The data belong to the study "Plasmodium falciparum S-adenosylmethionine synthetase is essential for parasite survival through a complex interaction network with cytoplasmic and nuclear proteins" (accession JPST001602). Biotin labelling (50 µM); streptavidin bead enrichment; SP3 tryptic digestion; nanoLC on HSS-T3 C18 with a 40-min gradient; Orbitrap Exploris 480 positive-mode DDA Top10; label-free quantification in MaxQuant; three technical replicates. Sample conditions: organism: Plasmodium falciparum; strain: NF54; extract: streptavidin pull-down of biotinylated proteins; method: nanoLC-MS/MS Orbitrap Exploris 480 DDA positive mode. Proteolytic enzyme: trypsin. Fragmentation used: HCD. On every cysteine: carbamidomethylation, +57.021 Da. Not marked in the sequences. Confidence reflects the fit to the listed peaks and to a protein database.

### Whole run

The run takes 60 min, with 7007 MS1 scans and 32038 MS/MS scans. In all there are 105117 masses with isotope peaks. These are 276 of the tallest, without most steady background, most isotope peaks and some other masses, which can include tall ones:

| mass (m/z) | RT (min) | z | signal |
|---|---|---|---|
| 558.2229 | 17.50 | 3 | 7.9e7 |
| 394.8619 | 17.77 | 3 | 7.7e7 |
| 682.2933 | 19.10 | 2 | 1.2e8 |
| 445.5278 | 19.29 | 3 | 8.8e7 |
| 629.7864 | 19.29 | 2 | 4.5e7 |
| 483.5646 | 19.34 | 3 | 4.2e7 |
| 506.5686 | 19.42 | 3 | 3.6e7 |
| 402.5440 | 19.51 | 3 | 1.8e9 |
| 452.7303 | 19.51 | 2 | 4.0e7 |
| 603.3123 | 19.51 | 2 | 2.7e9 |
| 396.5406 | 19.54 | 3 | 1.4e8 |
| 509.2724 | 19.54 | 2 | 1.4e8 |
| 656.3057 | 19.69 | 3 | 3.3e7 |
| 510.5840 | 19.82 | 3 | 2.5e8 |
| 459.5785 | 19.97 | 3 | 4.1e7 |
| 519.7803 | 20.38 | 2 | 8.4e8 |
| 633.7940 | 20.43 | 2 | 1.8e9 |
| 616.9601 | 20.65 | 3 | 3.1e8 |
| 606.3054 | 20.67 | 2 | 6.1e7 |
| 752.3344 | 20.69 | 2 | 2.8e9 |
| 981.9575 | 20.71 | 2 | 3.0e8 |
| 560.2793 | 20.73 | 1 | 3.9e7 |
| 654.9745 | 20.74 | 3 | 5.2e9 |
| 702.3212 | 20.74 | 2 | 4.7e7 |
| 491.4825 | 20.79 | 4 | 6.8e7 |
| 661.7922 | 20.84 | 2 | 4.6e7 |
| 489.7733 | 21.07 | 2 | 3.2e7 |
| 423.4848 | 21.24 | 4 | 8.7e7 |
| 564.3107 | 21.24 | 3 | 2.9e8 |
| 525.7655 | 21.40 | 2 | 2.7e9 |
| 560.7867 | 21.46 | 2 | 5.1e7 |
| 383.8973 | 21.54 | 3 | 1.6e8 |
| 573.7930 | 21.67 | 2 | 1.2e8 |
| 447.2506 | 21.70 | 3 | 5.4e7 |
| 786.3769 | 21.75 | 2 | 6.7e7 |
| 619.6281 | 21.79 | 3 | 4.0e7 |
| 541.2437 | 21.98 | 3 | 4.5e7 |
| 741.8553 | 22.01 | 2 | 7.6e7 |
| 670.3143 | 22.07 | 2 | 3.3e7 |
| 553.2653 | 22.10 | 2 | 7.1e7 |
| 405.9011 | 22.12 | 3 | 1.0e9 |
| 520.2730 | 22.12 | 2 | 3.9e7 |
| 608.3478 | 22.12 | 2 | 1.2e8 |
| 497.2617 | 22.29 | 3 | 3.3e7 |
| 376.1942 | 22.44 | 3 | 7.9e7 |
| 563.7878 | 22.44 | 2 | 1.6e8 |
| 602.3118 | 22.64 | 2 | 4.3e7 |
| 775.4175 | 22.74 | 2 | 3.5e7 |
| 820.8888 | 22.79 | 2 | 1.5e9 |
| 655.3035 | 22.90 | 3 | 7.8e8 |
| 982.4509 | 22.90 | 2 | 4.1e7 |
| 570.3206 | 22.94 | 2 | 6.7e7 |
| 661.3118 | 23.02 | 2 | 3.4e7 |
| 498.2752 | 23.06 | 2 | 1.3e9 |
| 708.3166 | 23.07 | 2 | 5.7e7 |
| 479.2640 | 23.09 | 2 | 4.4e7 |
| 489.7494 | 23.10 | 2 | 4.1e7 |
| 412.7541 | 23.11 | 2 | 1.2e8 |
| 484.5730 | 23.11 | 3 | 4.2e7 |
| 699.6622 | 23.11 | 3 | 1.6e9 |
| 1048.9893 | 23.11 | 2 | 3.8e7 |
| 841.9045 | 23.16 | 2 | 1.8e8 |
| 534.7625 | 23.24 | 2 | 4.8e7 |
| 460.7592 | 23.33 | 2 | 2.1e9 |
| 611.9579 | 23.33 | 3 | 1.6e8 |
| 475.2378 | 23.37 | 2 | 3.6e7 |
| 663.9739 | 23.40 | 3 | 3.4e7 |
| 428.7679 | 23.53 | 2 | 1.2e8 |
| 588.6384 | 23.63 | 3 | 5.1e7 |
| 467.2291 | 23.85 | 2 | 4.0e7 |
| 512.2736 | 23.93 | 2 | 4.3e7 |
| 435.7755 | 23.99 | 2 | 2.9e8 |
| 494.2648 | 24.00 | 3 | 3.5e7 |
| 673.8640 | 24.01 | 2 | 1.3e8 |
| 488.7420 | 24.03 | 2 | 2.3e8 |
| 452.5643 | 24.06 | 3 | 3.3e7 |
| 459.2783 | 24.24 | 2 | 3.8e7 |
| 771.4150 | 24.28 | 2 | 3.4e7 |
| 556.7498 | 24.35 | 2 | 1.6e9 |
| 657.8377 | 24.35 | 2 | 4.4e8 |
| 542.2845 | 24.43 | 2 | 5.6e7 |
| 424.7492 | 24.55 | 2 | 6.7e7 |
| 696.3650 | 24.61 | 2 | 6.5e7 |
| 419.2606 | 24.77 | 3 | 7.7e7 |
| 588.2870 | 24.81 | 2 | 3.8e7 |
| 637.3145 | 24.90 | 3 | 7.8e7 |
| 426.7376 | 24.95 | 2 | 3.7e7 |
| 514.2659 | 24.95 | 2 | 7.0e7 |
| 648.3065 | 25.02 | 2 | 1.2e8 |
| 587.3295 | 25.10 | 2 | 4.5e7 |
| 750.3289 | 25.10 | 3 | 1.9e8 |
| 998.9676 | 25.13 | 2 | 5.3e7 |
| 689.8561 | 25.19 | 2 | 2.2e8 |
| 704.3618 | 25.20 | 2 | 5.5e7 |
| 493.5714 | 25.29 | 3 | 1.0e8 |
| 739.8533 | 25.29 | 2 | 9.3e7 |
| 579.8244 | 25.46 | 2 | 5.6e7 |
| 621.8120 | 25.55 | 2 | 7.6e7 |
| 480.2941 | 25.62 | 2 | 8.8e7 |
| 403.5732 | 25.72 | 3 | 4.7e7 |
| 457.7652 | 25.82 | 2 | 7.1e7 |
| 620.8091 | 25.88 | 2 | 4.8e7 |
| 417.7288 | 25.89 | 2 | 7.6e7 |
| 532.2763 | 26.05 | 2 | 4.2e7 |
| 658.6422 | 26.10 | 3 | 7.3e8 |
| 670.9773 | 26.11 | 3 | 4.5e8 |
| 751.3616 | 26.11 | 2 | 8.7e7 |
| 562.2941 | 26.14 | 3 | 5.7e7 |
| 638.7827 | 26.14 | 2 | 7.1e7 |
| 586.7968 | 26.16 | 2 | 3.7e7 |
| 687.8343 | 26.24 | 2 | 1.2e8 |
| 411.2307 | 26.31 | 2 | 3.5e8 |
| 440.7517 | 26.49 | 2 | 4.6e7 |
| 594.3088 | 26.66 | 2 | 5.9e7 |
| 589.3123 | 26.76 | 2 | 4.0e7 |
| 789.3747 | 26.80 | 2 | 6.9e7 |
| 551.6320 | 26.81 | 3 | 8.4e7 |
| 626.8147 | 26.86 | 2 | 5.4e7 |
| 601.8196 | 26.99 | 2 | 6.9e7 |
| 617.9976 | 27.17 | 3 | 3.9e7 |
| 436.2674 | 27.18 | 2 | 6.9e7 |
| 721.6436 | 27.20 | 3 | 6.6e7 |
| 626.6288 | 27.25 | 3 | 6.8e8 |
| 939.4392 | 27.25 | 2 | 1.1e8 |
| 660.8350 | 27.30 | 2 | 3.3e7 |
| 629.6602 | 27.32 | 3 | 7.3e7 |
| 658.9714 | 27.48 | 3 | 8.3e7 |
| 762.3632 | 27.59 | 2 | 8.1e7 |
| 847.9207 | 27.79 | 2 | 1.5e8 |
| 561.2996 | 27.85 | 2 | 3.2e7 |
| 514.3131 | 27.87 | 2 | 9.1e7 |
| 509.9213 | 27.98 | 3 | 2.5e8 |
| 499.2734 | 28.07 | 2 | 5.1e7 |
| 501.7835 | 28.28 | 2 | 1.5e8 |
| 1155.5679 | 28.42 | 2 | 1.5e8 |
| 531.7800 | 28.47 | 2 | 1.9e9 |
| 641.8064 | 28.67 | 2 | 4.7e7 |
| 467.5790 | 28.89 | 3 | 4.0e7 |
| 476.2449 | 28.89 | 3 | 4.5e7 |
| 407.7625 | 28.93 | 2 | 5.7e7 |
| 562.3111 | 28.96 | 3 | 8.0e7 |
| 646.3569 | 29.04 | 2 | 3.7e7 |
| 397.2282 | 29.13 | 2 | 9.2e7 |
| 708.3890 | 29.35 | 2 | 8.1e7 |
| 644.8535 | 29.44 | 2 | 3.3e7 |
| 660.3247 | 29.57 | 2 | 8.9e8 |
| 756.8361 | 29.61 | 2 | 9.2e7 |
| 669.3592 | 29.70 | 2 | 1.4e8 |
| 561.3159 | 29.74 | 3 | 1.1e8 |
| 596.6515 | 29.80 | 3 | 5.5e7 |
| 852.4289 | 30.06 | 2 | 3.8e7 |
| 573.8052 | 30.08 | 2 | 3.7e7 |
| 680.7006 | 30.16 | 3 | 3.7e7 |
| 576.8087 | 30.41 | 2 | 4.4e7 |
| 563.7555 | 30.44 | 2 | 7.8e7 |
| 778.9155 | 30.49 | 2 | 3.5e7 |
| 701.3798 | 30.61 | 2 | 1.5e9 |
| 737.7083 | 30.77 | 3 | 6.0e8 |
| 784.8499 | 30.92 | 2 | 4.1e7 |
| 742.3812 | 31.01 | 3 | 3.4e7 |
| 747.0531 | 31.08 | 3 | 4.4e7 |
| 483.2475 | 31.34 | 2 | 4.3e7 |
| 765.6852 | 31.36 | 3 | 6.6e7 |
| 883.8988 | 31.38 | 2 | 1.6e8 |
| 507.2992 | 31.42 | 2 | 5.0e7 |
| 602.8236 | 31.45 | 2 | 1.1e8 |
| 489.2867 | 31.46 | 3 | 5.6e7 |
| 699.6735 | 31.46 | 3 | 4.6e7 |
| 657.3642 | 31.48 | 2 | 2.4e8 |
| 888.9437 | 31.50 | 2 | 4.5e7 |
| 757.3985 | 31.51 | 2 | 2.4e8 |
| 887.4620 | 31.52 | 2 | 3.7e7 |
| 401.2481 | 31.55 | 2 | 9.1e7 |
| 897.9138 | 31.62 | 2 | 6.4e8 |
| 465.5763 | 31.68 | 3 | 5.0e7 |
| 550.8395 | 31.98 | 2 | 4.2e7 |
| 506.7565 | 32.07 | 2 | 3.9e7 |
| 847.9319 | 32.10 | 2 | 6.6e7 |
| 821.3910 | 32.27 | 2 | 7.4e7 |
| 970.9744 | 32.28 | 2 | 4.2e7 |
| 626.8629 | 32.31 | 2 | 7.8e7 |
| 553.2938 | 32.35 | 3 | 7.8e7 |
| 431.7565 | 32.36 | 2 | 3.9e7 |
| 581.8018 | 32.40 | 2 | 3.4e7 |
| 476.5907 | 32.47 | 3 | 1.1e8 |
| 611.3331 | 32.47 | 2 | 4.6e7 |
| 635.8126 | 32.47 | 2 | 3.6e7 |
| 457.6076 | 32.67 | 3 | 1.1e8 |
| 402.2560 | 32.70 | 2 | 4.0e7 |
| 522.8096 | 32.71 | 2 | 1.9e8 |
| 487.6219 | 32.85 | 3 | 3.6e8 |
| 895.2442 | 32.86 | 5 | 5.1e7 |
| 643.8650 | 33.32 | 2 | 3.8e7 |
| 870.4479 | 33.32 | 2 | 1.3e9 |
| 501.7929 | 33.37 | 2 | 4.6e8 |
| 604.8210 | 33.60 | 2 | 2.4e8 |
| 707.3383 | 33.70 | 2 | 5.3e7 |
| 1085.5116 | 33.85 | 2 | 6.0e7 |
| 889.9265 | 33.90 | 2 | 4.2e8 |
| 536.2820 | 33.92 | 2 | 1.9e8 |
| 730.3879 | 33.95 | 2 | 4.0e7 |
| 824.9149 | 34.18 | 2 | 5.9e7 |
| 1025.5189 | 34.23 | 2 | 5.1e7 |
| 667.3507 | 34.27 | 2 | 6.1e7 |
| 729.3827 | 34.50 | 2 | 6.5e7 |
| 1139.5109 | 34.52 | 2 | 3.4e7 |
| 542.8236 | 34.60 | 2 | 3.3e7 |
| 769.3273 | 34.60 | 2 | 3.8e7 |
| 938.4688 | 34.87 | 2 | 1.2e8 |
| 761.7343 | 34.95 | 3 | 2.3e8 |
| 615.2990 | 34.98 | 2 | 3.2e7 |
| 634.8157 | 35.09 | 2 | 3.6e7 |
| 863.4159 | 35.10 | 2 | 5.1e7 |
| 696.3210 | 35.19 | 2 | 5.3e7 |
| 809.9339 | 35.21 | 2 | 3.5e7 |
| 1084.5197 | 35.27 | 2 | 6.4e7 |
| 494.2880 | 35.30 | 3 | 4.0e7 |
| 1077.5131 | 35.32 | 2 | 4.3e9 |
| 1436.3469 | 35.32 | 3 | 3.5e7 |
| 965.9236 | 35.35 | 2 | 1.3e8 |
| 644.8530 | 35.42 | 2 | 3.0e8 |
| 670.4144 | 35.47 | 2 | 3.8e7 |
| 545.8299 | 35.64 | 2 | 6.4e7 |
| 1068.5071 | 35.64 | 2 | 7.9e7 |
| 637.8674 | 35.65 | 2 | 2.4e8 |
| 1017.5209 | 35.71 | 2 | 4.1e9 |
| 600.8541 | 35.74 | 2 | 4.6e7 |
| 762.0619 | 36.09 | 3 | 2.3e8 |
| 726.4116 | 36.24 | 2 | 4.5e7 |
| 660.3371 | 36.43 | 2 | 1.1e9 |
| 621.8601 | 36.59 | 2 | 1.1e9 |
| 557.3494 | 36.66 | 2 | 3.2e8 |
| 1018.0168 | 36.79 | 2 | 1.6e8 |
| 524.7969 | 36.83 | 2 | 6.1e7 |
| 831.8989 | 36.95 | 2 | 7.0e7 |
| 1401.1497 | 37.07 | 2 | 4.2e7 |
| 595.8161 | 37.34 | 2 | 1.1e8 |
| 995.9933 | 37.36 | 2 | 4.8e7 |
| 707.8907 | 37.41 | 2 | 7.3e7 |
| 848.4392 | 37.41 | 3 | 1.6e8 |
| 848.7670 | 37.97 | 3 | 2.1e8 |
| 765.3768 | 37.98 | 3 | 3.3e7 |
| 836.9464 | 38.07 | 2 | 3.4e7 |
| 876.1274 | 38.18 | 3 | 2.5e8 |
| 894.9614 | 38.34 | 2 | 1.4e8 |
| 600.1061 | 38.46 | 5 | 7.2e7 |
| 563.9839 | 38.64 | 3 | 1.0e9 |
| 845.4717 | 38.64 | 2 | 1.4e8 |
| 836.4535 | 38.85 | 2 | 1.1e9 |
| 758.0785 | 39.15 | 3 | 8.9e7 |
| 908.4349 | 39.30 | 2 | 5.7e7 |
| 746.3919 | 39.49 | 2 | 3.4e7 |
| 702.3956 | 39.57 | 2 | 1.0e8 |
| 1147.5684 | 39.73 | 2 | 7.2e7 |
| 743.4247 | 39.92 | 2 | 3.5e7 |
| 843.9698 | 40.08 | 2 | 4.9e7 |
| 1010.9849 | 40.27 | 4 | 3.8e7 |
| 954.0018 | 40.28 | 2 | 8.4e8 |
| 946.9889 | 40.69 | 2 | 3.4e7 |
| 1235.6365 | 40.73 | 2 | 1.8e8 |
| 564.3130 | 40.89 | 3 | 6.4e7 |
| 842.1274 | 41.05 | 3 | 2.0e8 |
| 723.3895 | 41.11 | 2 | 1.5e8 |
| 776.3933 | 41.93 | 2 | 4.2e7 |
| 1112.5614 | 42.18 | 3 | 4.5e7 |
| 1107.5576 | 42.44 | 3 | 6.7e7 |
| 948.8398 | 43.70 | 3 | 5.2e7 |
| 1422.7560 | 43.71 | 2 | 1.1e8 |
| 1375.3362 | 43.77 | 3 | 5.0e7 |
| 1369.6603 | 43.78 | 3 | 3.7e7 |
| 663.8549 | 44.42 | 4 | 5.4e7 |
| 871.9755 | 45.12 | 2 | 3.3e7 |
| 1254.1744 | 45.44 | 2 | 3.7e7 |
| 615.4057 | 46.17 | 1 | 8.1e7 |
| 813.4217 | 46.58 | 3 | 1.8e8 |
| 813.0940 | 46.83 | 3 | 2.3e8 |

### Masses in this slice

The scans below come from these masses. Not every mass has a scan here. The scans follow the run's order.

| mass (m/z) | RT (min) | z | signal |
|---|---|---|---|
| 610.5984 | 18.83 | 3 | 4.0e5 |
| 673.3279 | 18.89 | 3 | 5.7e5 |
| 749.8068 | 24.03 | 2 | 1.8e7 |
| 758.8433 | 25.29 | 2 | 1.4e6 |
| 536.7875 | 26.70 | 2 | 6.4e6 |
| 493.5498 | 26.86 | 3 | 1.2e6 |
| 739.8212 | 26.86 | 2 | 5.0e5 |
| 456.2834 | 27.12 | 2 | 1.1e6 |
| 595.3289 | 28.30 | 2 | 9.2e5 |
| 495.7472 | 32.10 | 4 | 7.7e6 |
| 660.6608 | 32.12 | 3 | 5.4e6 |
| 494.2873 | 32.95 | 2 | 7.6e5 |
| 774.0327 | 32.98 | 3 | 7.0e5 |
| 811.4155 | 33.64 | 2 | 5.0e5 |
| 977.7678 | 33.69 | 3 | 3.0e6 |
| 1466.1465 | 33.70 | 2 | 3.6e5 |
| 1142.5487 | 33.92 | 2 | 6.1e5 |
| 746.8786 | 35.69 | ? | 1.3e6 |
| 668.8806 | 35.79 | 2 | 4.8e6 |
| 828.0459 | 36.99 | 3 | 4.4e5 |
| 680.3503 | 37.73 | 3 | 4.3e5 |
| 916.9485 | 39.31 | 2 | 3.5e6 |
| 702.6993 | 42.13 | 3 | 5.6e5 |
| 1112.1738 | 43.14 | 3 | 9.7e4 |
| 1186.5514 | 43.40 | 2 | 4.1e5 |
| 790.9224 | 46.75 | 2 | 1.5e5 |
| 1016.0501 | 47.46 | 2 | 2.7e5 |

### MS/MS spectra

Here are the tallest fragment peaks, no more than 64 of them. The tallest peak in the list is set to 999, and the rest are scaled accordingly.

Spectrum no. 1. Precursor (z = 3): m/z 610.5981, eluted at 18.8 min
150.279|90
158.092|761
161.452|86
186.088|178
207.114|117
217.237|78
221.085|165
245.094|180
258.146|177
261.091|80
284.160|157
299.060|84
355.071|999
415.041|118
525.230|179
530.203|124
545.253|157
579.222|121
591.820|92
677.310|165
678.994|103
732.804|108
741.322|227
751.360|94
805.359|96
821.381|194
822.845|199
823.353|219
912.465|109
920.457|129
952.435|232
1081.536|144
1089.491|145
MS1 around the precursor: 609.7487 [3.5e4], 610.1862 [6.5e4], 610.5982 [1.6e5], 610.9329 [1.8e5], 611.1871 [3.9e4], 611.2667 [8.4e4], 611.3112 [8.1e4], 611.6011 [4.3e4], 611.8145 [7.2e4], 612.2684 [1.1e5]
Proposed peptide: NAYDNYHFQGSEEQK, 0.90
Annotated peaks:
m/z 158.092: a2
m/z 186.088: b2
m/z 258.146: y2-NH3
m/z 545.253: y9++
m/z 677.310: y6
m/z 732.804: y12-NH3++
m/z 741.322: y12++
m/z 805.359: y7
m/z 822.845: y13++
m/z 823.353: y13++ iso1
m/z 952.435: y8
m/z 1089.491: y9

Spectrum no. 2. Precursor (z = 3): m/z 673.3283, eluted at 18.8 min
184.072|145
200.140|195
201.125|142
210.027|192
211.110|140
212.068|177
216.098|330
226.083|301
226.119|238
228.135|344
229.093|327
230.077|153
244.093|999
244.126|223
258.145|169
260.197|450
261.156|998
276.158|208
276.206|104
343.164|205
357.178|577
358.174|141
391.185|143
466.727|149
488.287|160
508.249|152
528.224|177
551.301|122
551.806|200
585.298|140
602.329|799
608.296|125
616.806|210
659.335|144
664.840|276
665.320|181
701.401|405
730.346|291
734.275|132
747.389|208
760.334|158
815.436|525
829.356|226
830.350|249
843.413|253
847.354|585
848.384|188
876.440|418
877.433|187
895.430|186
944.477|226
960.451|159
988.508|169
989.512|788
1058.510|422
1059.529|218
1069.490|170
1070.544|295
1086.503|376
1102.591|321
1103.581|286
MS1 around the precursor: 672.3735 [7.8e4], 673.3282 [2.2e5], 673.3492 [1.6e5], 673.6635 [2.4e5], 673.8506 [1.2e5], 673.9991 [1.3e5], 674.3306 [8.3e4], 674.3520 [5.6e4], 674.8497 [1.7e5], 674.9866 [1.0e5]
Proposed peptide: INDKCESINENVNNINK, 0.99
Annotated peaks:
m/z 200.140: a2
m/z 211.110: b2-NH3
m/z 228.135: b2
m/z 244.126: y2-NH3
m/z 261.156: y2
m/z 343.164: b3
m/z 358.174: int NDK
m/z 488.287: y4
m/z 585.298: y5-NH3
m/z 602.329: y5
m/z 701.401: y6
m/z 760.334: b6
m/z 815.436: y7
m/z 829.356: b7-H2O
m/z 830.350: b7-NH3
m/z 847.354: b7
m/z 944.477: y8
m/z 960.451: b8
m/z 1058.510: y9
Further peaks fit a co-eluting peptide: NEIIEKEDDIK, 2+, precursor 673.35. Ions: b2 244.093, y2 260.197, b3 357.178, y6 747.389, y7 876.440, b9 1086.503

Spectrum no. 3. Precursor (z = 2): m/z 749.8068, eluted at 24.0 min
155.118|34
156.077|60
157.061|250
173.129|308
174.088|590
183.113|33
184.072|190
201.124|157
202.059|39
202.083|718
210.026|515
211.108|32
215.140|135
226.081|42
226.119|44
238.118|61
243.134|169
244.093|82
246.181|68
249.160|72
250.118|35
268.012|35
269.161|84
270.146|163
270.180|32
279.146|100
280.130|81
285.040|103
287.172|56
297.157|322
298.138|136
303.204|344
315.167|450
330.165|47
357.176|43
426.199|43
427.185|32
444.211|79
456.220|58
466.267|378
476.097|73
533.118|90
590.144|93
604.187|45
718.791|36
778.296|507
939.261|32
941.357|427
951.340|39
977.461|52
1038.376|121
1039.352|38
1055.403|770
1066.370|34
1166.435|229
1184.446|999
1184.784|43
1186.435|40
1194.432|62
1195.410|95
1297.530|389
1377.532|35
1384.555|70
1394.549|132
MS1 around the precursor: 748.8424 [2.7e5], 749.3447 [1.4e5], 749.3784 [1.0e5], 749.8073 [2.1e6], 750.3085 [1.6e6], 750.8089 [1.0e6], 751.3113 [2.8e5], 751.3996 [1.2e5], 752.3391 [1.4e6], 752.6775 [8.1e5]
Proposed peptide: no peptide assigned

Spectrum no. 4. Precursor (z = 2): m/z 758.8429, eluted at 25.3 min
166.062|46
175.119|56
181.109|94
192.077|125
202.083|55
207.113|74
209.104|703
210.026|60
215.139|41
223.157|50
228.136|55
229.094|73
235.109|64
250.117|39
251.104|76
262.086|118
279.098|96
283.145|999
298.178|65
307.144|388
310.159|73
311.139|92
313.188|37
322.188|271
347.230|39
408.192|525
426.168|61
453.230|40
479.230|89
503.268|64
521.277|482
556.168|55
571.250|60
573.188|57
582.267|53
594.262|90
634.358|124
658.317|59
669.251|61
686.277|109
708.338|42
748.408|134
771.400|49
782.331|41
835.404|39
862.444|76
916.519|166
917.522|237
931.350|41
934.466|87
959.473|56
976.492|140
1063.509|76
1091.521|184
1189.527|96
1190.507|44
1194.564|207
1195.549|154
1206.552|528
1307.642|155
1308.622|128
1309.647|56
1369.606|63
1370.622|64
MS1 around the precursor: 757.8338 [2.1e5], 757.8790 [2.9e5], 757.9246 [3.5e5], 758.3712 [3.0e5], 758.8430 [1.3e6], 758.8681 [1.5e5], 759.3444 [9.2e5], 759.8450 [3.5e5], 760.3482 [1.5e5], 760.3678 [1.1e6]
Proposed peptide: FYDDNNNILTCK, 0.99
Annotated peaks:
m/z 215.139: int LT
m/z 228.136: int NI
m/z 229.094: int NN
m/z 251.104: int YD-CO
m/z 262.086: int TC
m/z 279.098: int YD
m/z 283.145: a2
m/z 307.144: y2
m/z 311.139: b2
m/z 408.192: y3
m/z 426.168: b3
m/z 503.268: y4-H2O
m/z 521.277: y4
m/z 634.358: y5
m/z 748.408: y6
m/z 862.444: y7
m/z 959.473: y8-NH3
m/z 976.492: y8
m/z 1091.521: y9
m/z 1189.527: y10-NH3
m/z 1206.552: y10
m/z 1369.606: y11

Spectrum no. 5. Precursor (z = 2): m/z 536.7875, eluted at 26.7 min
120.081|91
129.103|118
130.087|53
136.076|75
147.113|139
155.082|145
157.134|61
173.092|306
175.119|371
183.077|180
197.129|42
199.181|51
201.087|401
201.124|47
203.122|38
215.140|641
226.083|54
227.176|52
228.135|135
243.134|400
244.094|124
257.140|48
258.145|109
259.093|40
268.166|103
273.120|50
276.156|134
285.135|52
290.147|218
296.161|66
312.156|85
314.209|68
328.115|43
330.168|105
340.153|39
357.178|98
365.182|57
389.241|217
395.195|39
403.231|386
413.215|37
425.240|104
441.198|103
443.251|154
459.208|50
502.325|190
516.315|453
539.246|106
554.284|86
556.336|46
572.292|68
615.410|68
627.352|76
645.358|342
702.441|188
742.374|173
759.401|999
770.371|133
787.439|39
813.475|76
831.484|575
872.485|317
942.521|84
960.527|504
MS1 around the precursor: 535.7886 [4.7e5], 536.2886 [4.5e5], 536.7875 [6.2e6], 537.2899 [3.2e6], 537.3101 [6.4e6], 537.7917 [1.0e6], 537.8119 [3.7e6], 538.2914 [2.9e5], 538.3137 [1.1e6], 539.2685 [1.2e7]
Proposed peptide: EAINELIDR, 0.99
Annotated peaks:
m/z 173.092: a2
m/z 175.119: y1
m/z 183.077: b2-H2O
m/z 199.181: int LI-CO
m/z 201.087: b2
m/z 226.083: int NE-H2O
m/z 227.176: int LI
m/z 228.135: int IN
m/z 244.094: int NE
m/z 273.120: y2-NH3
m/z 290.147: y2
m/z 296.161: b3-H2O
m/z 357.178: int INE
m/z 403.231: y3
m/z 516.315: y4
m/z 539.246: b5-H2O
m/z 627.352: y5-H2O
m/z 645.358: y5
m/z 742.374: y6-NH3
m/z 759.401: y6
m/z 872.485: y7
Further peaks fit a co-eluting peptide: IEESILIEK, 2+, precursor 537.31. Ions: y1 147.113, b2 243.134, y2 276.156, y3 389.241, b4 459.208, y4 502.325, b5 572.292, y5 615.410, y6 702.441, y7 831.484, y8 960.527

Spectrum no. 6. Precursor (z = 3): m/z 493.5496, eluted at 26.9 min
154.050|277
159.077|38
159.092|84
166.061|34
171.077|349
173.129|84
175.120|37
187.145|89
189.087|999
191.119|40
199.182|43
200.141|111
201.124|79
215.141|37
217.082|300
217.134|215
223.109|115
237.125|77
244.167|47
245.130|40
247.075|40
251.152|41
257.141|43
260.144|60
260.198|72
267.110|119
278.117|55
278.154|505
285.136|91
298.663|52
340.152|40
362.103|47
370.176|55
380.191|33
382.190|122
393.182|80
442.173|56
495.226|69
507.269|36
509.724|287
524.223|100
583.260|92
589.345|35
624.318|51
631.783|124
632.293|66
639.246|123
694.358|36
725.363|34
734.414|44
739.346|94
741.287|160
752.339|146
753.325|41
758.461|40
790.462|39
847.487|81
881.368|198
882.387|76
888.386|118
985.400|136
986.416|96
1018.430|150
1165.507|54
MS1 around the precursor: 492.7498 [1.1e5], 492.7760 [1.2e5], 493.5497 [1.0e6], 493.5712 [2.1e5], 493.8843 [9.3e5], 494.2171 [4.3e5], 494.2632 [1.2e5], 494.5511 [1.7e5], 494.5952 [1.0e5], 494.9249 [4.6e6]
Proposed peptide: SEPFHEIDMDMK, 0.99
Annotated peaks:
m/z 189.087: a2
m/z 217.082: b2
m/z 217.134: int PF-CO
m/z 245.130: int PF
m/z 247.075: int DM
m/z 257.141: int FH-CO
m/z 260.144: y2-H2O
m/z 267.110: int HE
m/z 278.154: y2
m/z 285.136: int FH
m/z 362.103: int DMD
m/z 382.190: int PFH
m/z 393.182: y3
m/z 509.724: y8++
m/z 524.223: y4
m/z 583.260: y9++
m/z 624.318: int PFHEI
m/z 631.783: y10++
m/z 639.246: y5
m/z 739.346: int PFHEID
m/z 752.339: y6
m/z 881.368: y7
m/z 1018.430: y8
m/z 1165.507: y9

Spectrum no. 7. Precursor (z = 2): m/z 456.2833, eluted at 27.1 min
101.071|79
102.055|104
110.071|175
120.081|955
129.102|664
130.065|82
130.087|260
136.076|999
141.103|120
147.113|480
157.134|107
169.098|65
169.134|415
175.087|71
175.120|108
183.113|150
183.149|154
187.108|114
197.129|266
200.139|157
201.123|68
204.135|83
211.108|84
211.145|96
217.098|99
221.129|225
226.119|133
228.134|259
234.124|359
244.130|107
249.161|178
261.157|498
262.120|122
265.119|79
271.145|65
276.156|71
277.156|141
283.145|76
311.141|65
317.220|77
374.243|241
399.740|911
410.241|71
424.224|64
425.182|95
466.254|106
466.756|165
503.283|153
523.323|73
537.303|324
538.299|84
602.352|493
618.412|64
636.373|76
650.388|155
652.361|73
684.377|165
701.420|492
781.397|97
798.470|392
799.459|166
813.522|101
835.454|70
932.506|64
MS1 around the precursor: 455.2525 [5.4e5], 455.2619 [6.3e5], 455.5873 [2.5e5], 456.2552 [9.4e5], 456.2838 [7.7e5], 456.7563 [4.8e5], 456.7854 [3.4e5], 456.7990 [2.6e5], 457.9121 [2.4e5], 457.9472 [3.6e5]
Proposed peptide: LPVVNLEK, 0.99
Annotated peaks:
m/z 102.055: Imm-E
m/z 129.102: y1-H2O
m/z 130.087: y1-NH3
m/z 147.113: y1
m/z 183.149: a2
m/z 211.145: b2
m/z 276.156: y2
m/z 399.740: y7++
m/z 410.241: int PVVN
m/z 503.283: y4
m/z 523.323: b5
m/z 602.352: y5
m/z 701.420: y6
m/z 798.470: y7

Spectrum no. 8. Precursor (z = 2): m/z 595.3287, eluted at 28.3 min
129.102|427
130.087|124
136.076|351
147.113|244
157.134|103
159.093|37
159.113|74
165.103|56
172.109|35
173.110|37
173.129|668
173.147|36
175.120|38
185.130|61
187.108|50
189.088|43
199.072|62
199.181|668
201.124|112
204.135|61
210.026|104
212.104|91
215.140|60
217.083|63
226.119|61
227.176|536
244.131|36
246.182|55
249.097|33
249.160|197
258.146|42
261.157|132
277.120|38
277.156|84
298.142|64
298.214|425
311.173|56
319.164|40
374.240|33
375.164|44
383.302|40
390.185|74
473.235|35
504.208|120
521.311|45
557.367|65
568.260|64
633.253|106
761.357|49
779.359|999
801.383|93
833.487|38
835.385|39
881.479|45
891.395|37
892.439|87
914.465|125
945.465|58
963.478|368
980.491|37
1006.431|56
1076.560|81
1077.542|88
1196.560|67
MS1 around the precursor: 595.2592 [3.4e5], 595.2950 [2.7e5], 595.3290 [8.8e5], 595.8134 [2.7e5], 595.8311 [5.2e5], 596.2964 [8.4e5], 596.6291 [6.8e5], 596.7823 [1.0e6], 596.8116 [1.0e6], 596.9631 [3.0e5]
Proposed peptide: ILAIPNYEEK, 0.99
Annotated peaks:
m/z 129.102: y1-H2O
m/z 130.087: y1-NH3
m/z 136.076: Imm-Y
m/z 147.113: y1
m/z 157.134: int LA-CO
m/z 185.130: int LA
m/z 199.181: a2
m/z 212.104: int PN
m/z 227.176: b2
m/z 258.146: y2-H2O
m/z 298.214: b3
m/z 390.185: y6++
m/z 473.235: y8-H2O++
m/z 504.208: int PNYE
m/z 568.260: y4
m/z 633.253: int PNYEE
m/z 761.357: y6-H2O
m/z 779.359: y6
m/z 892.439: y7
m/z 945.465: y8-H2O
m/z 963.478: y8
m/z 1076.560: y9

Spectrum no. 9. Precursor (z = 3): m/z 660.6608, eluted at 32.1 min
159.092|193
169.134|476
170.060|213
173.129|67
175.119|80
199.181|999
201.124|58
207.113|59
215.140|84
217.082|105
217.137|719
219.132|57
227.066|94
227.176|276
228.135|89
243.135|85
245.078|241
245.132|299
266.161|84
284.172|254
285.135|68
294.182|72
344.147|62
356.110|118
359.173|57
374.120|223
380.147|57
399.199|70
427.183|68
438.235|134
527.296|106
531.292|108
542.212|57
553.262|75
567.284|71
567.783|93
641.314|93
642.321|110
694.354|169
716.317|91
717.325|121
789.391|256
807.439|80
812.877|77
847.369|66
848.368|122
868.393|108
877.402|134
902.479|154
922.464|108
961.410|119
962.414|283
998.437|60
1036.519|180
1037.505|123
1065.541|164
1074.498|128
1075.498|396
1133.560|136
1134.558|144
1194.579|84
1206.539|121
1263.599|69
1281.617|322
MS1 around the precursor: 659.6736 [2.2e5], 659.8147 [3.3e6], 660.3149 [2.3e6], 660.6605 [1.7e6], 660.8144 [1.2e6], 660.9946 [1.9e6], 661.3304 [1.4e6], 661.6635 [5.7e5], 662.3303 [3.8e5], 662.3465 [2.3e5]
Proposed peptide: LLEDEVSEYIFDKDHK, 0.99
Annotated peaks:
m/z 199.181: a2
m/z 227.176: b2
m/z 266.161: y2-H2O
m/z 284.172: y2
m/z 344.147: int DEV
m/z 356.110: int EDE-H2O
m/z 374.120: int EDE
m/z 380.147: int SEY
m/z 399.199: y3
m/z 527.296: y4
m/z 641.314: y10++
m/z 642.321: y5
m/z 789.391: y6
m/z 812.877: y13++
m/z 868.393: y14-H2O++
m/z 877.402: y14++
m/z 902.479: y7
m/z 1065.541: y8
m/z 1194.579: y9
m/z 1263.599: y10-H2O
m/z 1281.617: y10
Further peaks fit a co-eluting peptide: IMLNMYDGSFK, 2+, precursor 659.81. Ions: b2 245.132, y2 294.182, y4 438.235, y5 553.262, y7 847.369, y8 961.410, y9 1074.498

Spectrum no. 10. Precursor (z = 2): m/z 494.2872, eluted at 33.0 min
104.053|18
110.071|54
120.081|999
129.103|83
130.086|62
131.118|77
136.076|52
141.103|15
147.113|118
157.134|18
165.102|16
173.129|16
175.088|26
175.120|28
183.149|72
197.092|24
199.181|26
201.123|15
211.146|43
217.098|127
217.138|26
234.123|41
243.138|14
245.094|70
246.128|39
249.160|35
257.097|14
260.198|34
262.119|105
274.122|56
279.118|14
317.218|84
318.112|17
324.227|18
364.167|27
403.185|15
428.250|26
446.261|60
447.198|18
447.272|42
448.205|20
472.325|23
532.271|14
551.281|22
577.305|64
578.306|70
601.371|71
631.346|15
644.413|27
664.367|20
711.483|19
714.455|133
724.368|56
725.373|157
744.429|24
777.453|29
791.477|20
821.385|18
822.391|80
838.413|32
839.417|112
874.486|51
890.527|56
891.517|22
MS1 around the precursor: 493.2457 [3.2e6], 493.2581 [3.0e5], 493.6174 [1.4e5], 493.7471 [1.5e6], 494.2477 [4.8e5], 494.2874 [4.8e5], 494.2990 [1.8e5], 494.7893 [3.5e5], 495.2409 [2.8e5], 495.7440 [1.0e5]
Proposed peptide: LCLELIAR, 0.90
Annotated peaks:
m/z 175.120: y1
m/z 246.128: a2
m/z 274.122: b2
m/z 472.325: y4
m/z 601.371: y5
m/z 714.455: y6
m/z 874.486: y7
Further peaks fit a co-eluting peptide: FNFMEGLK, 2+, precursor 493.25. Ions: y1 147.113, y2 260.198, b2 262.119, y3 317.218, y4 446.261, y5 577.305, y7 838.413

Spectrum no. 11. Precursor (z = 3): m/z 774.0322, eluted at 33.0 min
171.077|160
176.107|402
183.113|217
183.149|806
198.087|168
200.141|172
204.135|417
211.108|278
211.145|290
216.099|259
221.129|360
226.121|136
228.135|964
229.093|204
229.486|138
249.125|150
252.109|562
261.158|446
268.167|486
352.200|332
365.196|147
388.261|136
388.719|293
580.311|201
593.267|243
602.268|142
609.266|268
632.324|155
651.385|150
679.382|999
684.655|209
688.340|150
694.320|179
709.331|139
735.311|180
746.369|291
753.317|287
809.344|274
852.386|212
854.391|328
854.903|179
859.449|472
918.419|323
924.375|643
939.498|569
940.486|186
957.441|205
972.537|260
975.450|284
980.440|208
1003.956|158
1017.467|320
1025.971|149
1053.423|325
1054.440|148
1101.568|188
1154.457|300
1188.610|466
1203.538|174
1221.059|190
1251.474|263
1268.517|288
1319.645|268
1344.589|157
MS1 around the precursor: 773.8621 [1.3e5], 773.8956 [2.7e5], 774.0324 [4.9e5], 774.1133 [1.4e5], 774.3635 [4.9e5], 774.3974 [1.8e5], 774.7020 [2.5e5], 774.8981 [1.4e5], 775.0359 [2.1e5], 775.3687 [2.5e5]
Proposed peptide: TLHIDVPYLNTEDDTNSMNK, 0.99
Annotated peaks:
m/z 261.158: y2
m/z 352.200: b3
m/z 388.719: b7++
m/z 580.311: b5
m/z 593.267: y5
m/z 651.385: a6
m/z 679.382: b6
m/z 694.320: y6
m/z 809.344: y7
m/z 924.375: y8
m/z 939.498: b8
m/z 1053.423: y9
m/z 1154.457: y10
m/z 1251.474: y11-NH3
m/z 1268.517: y11

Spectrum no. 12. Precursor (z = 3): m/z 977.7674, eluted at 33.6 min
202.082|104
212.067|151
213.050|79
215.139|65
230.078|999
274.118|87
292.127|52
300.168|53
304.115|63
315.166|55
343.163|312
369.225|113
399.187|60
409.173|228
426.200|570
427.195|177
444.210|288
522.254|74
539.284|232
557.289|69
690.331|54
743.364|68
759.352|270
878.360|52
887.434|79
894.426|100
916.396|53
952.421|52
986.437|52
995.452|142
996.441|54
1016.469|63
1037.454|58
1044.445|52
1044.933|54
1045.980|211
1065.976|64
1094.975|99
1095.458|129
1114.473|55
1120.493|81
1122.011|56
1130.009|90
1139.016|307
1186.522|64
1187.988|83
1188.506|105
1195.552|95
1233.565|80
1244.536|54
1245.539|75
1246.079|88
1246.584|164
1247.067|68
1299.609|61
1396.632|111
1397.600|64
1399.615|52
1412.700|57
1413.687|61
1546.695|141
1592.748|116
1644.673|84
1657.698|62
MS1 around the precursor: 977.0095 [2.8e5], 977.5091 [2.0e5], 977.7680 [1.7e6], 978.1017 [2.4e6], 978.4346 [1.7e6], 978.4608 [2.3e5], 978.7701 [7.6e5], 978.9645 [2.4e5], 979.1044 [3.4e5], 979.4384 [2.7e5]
Proposed peptide: DNLTLWTSDLQGDQTEEKS(+79.97)KDEGLE, 0.95
Annotated peaks:
m/z 202.082: a2
m/z 212.067: b2-H2O
m/z 213.050: b2-NH3
m/z 215.139: int LT
m/z 230.078: b2
m/z 304.115: int TSD
m/z 315.166: a3
m/z 343.163: b3
m/z 426.200: b4-H2O
m/z 444.210: b4
m/z 539.284: b5-H2O
m/z 557.289: b5
m/z 690.331: y6
m/z 743.364: b6
m/z 759.352: y7-H3PO4
m/z 878.360: y15-NH3++
m/z 887.434: y8-H3PO4
m/z 894.426: y16-H3PO4++
m/z 995.452: y18-H3PO4++
m/z 1044.445: y18++
m/z 1045.980: y19-H3PO4++
m/z 1094.975: y19++
m/z 1114.473: y9
m/z 1139.016: y20-H3PO4++
m/z 1187.988: y20++
m/z 1195.552: y21-H3PO4++
m/z 1244.536: y21++
m/z 1246.079: y22-H3PO4++
m/z 1246.584: y11-H3PO4
m/z 1399.615: y24-H2O++
m/z 1546.695: y14-H3PO4
m/z 1644.673: y14

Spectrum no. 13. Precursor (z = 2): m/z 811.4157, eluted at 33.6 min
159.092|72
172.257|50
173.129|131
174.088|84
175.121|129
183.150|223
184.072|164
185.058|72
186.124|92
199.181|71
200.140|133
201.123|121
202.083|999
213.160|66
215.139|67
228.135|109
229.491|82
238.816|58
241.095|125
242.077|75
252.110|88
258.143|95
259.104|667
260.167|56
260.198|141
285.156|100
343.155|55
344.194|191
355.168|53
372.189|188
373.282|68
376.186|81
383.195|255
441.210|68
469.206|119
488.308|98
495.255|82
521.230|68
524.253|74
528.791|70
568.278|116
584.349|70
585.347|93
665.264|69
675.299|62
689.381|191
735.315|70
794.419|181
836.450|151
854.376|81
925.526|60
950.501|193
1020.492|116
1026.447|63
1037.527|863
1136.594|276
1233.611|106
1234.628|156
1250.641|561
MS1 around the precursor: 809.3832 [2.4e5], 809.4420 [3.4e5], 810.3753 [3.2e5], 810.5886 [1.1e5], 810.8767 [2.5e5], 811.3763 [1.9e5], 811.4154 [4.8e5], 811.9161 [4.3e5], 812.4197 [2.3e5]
Proposed peptide: NSGINVSNFSNDLLK, 0.99
Annotated peaks:
m/z 174.088: a2
m/z 184.072: b2-H2O
m/z 185.058: b2-NH3
m/z 200.140: int IN-CO
m/z 202.083: b2
m/z 228.135: int IN
m/z 241.095: b3-H2O
m/z 242.077: b3-NH3
m/z 258.143: int SGI
m/z 259.104: b3
m/z 260.198: y2
m/z 285.156: int GIN
m/z 344.194: a4
m/z 372.189: b4
m/z 373.282: y3
m/z 469.206: b5-NH3
m/z 488.308: y4
m/z 568.278: b6-NH3
m/z 689.381: y6
m/z 836.450: y7
m/z 950.501: y8
m/z 1037.527: y9
m/z 1136.594: y10
m/z 1233.611: y11-NH3
m/z 1250.641: y11

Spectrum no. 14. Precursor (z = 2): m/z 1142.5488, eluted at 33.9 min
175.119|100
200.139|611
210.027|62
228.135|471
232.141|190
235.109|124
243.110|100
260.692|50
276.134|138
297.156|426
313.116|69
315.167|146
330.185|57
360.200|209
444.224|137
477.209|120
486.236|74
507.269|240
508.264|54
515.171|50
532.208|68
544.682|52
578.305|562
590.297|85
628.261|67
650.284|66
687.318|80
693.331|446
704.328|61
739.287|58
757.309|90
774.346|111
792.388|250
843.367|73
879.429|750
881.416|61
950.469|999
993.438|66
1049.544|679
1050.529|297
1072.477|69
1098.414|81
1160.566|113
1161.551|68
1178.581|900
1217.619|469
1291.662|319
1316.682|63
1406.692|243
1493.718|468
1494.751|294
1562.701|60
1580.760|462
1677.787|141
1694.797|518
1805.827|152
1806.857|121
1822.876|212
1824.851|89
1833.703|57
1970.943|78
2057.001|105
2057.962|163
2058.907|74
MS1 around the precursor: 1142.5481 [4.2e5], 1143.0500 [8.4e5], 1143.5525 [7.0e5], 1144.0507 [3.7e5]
Proposed peptide: NISFQNSSDIEVASVDAFQGR, 0.99
Annotated peaks:
m/z 175.119: y1
m/z 200.139: a2
m/z 228.135: b2
m/z 232.141: y2
m/z 235.109: int SF
m/z 243.110: int QN
m/z 276.134: int FQ
m/z 297.156: b3-H2O
m/z 315.167: b3
m/z 360.200: y3
m/z 444.224: b4-H2O
m/z 477.209: int SFQN
m/z 507.269: y4
m/z 578.305: y5
m/z 590.297: b5
m/z 687.318: b6-NH3
m/z 693.331: y6
m/z 704.328: b6
m/z 774.346: b7-NH3
m/z 792.388: y7
m/z 879.429: y8
m/z 950.469: y9
m/z 993.438: b9
m/z 1049.544: y10
m/z 1160.566: y11-H2O
m/z 1161.551: y11-NH3
m/z 1178.581: y11
m/z 1291.662: y12
m/z 1406.692: y13
m/z 1493.718: y14
m/z 1580.760: y15
m/z 1677.787: y16-NH3
m/z 1694.797: y16
m/z 1805.827: y17-NH3
m/z 1822.876: y17

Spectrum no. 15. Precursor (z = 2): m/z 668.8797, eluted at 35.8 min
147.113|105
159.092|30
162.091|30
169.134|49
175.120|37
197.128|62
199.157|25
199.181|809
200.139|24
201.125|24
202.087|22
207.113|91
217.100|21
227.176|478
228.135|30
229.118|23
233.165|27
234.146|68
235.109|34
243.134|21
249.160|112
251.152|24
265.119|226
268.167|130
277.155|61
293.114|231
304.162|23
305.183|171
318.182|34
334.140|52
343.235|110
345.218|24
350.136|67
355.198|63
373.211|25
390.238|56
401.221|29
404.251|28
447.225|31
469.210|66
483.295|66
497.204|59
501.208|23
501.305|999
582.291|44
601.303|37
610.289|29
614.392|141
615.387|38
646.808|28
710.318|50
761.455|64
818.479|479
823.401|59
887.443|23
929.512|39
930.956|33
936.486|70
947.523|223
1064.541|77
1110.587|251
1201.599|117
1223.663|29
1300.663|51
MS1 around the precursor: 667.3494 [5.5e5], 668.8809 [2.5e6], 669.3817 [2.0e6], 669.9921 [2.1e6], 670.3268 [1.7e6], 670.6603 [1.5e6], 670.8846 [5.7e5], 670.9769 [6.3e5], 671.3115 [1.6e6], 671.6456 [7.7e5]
Proposed peptide: LLYEGFIPVASK, 0.99
Annotated peaks:
m/z 147.113: y1
m/z 169.134: int PV-CO
m/z 197.128: int PV
m/z 199.181: a2
m/z 227.176: b2
m/z 234.146: y2
m/z 249.160: int LY-CO
m/z 265.119: int YE-CO
m/z 268.167: int PVA
m/z 277.155: int LY
m/z 293.114: int YE
m/z 305.183: y3
m/z 318.182: int GFI
m/z 334.140: int EGF
m/z 350.136: int YEG
m/z 355.198: int PVAS
m/z 390.238: b3
m/z 404.251: y4
m/z 447.225: int EGFI
m/z 483.295: y5-H2O
m/z 497.204: int YEGF
m/z 501.305: y5
m/z 614.392: y6
m/z 761.455: y7
m/z 818.479: y8
m/z 929.512: y9-H2O
m/z 947.523: y9
m/z 1110.587: y10
m/z 1223.663: y11

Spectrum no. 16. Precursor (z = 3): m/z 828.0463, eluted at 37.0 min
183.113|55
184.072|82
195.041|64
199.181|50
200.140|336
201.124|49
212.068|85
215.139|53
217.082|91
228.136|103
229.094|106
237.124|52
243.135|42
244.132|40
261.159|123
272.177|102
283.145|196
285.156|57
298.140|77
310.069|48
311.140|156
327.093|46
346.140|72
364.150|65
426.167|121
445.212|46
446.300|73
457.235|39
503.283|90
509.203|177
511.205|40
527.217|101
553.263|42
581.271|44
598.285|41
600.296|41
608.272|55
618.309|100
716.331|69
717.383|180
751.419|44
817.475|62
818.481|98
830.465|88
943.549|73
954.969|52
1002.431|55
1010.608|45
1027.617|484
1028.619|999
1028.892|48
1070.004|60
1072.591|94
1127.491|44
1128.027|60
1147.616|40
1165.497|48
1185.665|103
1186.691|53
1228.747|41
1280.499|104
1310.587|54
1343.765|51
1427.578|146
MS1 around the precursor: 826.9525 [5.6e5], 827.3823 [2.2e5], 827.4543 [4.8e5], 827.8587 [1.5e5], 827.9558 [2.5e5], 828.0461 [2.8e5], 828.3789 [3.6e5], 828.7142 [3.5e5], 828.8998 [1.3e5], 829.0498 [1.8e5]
Proposed peptide: NNDDDDDDSYKIELIVDELNK, 0.99
Annotated peaks:
m/z 212.068: b2-NH3
m/z 229.094: b2
m/z 244.132: y2-NH3
m/z 261.159: y2
m/z 327.093: b3-NH3
m/z 503.283: y4
m/z 600.296: y5-H2O
m/z 618.309: y5
m/z 717.383: y6
m/z 830.465: y7
m/z 943.549: y8
m/z 954.969: y16++
m/z 1070.004: y18++
m/z 1072.591: y9
m/z 1185.665: y10
Further peaks fit a co-eluting peptide: YFDTVPIGNSISVLK, 2+, precursor 826.95. Ions: b2 311.140, b3 426.167, y4 446.300, b4 527.217, y8 817.475, y10 1027.617

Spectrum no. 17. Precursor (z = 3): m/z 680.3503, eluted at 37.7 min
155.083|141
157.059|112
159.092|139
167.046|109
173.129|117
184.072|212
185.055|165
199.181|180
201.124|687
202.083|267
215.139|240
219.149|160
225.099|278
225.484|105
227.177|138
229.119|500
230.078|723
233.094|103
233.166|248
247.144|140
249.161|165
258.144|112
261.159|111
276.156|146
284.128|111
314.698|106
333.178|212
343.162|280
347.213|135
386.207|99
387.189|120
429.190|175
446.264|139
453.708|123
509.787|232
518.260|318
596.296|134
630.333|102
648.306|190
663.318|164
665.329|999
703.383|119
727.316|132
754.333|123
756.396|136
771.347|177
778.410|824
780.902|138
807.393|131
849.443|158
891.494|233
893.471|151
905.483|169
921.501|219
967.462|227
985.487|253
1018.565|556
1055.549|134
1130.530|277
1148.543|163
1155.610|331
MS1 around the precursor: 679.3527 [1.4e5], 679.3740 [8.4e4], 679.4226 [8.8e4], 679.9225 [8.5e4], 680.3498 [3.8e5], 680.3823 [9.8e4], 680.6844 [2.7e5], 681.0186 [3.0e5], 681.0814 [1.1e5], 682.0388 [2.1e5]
Proposed peptide: NDIYQHLTYIIFNQEK, 0.99
Annotated peaks:
m/z 199.181: int II-CO
m/z 201.124: int DI-CO
m/z 202.083: a2
m/z 215.139: int LT
m/z 227.177: int II
m/z 229.119: int DI
m/z 230.078: b2
m/z 233.166: int IF-CO
m/z 258.144: y2-H2O
m/z 261.159: int IF
m/z 276.156: y2
m/z 343.162: b3
m/z 386.207: y3-H2O
m/z 387.189: y3-NH3
m/z 429.190: int YQH
m/z 518.260: y4
m/z 648.306: y5-NH3
m/z 665.329: y5
m/z 703.383: y11++
m/z 771.347: b6
m/z 778.410: y6
m/z 891.494: y7
m/z 905.483: y14++
m/z 967.462: b8-H2O
m/z 985.487: b8
m/z 1130.530: b9-H2O
m/z 1148.543: b9
m/z 1155.610: y9

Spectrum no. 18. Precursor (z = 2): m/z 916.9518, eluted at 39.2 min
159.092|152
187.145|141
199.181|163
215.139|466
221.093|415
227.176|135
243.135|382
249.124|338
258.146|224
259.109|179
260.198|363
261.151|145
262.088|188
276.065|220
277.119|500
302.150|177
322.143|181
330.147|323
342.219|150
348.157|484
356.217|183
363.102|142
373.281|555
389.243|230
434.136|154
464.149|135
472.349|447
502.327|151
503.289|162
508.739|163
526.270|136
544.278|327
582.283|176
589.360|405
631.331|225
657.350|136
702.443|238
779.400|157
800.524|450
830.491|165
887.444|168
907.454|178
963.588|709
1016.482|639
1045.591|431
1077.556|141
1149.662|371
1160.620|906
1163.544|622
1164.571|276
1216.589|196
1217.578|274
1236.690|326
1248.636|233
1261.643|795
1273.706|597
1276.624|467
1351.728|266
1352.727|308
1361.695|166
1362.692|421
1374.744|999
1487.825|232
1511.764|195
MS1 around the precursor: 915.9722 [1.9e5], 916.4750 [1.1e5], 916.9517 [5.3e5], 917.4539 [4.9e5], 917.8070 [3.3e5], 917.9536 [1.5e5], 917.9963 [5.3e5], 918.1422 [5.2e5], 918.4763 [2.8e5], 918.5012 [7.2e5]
Proposed peptide: YGTCDSWYTNIVLLK, 0.99
Annotated peaks:
m/z 159.092: Imm-W
m/z 221.093: b2
m/z 260.198: y2
m/z 322.143: b3
m/z 373.281: y3
m/z 434.136: int GTCD
m/z 472.349: y4
m/z 800.524: y7
m/z 963.588: y8
m/z 1149.662: y9
m/z 1236.690: y10
m/z 1351.728: y11
m/z 1352.727: y11 iso1
m/z 1511.764: y12
Further peaks fit a co-eluting peptide: RIDFSPNGEFLITPSGIQFEQVEK, 3+, precursor 917.81. Ions: y7 907.454, b9 1016.482, y9 1077.556, b10 1163.544, y11 1261.643, y12 1362.692

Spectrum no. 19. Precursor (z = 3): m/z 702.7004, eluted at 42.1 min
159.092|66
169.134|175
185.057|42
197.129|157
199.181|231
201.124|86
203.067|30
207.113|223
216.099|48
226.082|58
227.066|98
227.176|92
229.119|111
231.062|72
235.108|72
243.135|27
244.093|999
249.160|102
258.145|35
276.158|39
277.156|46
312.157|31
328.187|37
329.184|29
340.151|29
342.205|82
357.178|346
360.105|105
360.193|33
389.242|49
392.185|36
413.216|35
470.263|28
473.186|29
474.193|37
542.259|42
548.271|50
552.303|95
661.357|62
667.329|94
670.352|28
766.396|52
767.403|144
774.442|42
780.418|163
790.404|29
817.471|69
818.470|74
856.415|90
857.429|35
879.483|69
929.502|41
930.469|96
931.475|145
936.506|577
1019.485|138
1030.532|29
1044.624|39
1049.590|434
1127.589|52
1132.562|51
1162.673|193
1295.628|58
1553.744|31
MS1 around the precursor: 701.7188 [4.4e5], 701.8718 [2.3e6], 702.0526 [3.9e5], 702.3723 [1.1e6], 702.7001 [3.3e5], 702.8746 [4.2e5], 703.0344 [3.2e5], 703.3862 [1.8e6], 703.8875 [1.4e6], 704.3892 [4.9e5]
Proposed peptide: LLDLVEQYIYSNIEHEK, 0.99
Annotated peaks:
m/z 199.181: a2
m/z 207.113: y3++
m/z 227.176: b2
m/z 258.145: y2-H2O
m/z 276.158: y2
m/z 342.205: b3
m/z 413.216: y3
m/z 542.259: y4
m/z 856.415: y7
m/z 1019.485: y8
m/z 1132.562: y9
m/z 1295.628: y10
Further peaks fit a co-eluting peptide: DQILGVLDYLEK, 2+, precursor 703.39. Ions: b2 244.093, b3 357.178, y3 389.242, b4 470.263, y4 552.303, y5 667.329, y6 780.418, y7 879.483, y8 936.506, y9 1049.590, y10 1162.673

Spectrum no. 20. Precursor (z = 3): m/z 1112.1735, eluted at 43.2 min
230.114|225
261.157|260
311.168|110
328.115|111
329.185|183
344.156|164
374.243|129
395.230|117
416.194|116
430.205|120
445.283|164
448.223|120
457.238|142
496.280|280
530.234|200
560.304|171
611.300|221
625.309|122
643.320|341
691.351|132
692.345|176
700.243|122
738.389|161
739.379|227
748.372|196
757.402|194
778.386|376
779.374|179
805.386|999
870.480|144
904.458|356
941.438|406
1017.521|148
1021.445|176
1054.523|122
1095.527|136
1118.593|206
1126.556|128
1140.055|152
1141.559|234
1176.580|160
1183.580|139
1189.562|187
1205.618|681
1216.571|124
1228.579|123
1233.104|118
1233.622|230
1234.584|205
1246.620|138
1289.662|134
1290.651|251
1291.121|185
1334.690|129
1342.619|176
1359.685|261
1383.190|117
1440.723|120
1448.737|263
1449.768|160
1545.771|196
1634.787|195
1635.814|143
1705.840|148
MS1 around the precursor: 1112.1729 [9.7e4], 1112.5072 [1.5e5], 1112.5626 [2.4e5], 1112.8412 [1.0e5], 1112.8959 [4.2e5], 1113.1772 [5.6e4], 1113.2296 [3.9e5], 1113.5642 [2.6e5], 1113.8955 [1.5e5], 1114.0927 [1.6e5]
Proposed peptide: NIYGLMSTWINPDDENENSSLYSMDALNK, 0.99
Annotated peaks:
m/z 261.157: y2
m/z 328.115: int PDD
m/z 374.243: y3
m/z 430.205: b4-H2O
m/z 445.283: y4
m/z 448.223: b4
m/z 560.304: y5
m/z 691.351: y6
m/z 692.345: b6
m/z 700.243: int PDDENE
m/z 778.386: y7
m/z 779.374: b7
m/z 941.438: y8
m/z 1021.445: y18++
m/z 1054.523: y9
m/z 1141.559: y10
m/z 1228.579: y11
m/z 1342.619: y12

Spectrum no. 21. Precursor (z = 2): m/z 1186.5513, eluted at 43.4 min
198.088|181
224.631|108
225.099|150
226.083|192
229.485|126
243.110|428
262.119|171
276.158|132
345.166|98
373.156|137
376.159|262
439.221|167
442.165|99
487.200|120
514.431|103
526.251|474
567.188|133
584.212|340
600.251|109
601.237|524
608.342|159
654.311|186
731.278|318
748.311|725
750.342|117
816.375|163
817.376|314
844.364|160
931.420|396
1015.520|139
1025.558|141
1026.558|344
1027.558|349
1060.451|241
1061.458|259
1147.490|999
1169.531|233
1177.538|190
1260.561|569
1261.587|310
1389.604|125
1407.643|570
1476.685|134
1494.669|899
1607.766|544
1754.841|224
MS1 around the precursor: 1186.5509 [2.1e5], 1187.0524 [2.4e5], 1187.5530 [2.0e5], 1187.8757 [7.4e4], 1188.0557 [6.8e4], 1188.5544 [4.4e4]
Proposed peptide: QNFNNFLSFLSENYQSYEK, 0.99
Annotated peaks:
m/z 225.099: b2-H2O
m/z 226.083: b2-NH3
m/z 243.110: b2
m/z 262.119: int NF
m/z 276.158: y2
m/z 373.156: b3-NH3
m/z 439.221: y3
m/z 487.200: b4-NH3
m/z 526.251: y4
m/z 600.251: b5-H2O
m/z 601.237: b5-NH3
m/z 654.311: y5
m/z 748.311: b6-NH3
m/z 817.376: y6
m/z 931.420: y7
m/z 1060.451: y8
m/z 1061.458: y8 iso1
m/z 1147.490: y9
m/z 1177.538: precursor-H2O++
m/z 1260.561: y10
m/z 1407.643: y11
m/z 1476.685: y12-H2O
m/z 1494.669: y12
m/z 1607.766: y13
m/z 1754.841: y14

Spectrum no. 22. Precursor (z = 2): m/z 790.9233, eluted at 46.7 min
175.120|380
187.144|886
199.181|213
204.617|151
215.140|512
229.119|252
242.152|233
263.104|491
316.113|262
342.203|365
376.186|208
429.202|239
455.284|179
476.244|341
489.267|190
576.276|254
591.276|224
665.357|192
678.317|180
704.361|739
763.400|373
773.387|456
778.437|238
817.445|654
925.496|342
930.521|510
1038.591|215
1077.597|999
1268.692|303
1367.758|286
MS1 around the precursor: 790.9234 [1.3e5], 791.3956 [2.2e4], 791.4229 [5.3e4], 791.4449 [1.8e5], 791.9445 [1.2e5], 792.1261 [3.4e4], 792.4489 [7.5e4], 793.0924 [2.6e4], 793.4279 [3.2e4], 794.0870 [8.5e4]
Proposed peptide: FDLQFLLLDVSDR, 0.99
Annotated peaks:
m/z 175.120: y1
m/z 229.119: int DL
m/z 242.152: int LQ
m/z 263.104: b2
m/z 342.203: int LLD
m/z 376.186: b3
m/z 476.244: y4
m/z 591.276: y5
m/z 704.361: y6
m/z 817.445: y7
m/z 930.521: y8
m/z 1077.597: y9

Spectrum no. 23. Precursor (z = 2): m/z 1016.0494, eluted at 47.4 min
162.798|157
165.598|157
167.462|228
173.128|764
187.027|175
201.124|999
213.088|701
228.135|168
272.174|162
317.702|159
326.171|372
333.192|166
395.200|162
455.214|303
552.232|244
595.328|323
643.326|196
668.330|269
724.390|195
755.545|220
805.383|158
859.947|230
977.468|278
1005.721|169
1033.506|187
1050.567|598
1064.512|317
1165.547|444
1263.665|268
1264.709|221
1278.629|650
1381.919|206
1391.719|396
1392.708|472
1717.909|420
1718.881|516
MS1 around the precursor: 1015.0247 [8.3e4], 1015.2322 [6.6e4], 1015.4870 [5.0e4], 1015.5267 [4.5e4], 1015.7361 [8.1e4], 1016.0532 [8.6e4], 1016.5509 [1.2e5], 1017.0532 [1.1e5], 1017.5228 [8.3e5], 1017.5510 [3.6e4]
Proposed peptide: SLLPDIENVDLVQAFMVK, 0.90
Annotated peaks:
m/z 173.128: a2
m/z 201.124: b2
m/z 326.171: int LPD
m/z 455.214: int PDIE
m/z 595.328: y5
m/z 668.330: int PDIENV
m/z 1050.567: y9
m/z 1263.665: y11
m/z 1392.708: y12
m/z 1717.909: y15

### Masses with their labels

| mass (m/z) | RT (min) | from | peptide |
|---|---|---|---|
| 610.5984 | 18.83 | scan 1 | NAYDNYHFQGSEEQK |
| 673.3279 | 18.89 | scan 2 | INDKCESINENVNNINK |
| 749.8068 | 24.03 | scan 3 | unknown |
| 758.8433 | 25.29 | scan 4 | FYDDNNNILTCK |
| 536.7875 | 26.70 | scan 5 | EAINELIDR |
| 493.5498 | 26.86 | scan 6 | SEPFHEIDMDMK |
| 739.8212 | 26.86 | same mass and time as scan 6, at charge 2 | SEPFHEIDMDMK |
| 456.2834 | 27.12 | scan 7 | LPVVNLEK |
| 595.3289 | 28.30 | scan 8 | ILAIPNYEEK |
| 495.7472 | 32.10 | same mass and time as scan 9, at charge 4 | LLEDEVSEYIFDKDHK |
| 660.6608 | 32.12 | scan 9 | LLEDEVSEYIFDKDHK |
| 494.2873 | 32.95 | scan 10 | LCLELIAR |
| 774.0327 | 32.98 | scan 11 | TLHIDVPYLNTEDDTNSMNK |
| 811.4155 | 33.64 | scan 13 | NSGINVSNFSNDLLK |
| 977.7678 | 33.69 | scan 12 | DNLTLWTSDLQGDQTEEKS(+79.97)KDEGLE |
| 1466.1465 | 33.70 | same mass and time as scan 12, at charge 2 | DNLTLWTSDLQGDQTEEKS(+79.97)KDEGLE |
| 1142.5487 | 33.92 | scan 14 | NISFQNSSDIEVASVDAFQGR |
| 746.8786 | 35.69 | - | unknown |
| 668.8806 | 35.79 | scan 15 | LLYEGFIPVASK |
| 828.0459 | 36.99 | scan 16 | NNDDDDDDSYKIELIVDELNK |
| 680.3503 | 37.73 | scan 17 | NDIYQHLTYIIFNQEK |
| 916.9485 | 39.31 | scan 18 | YGTCDSWYTNIVLLK |
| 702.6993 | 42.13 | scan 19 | LLDLVEQYIYSNIEHEK |
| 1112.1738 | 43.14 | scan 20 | NIYGLMSTWINPDDENENSSLYSMDALNK |
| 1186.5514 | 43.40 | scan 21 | QNFNNFLSFLSENYQSYEK |
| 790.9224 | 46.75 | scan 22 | FDLQFLLLDVSDR |
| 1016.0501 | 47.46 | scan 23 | SLLPDIENVDLVQAFMVK |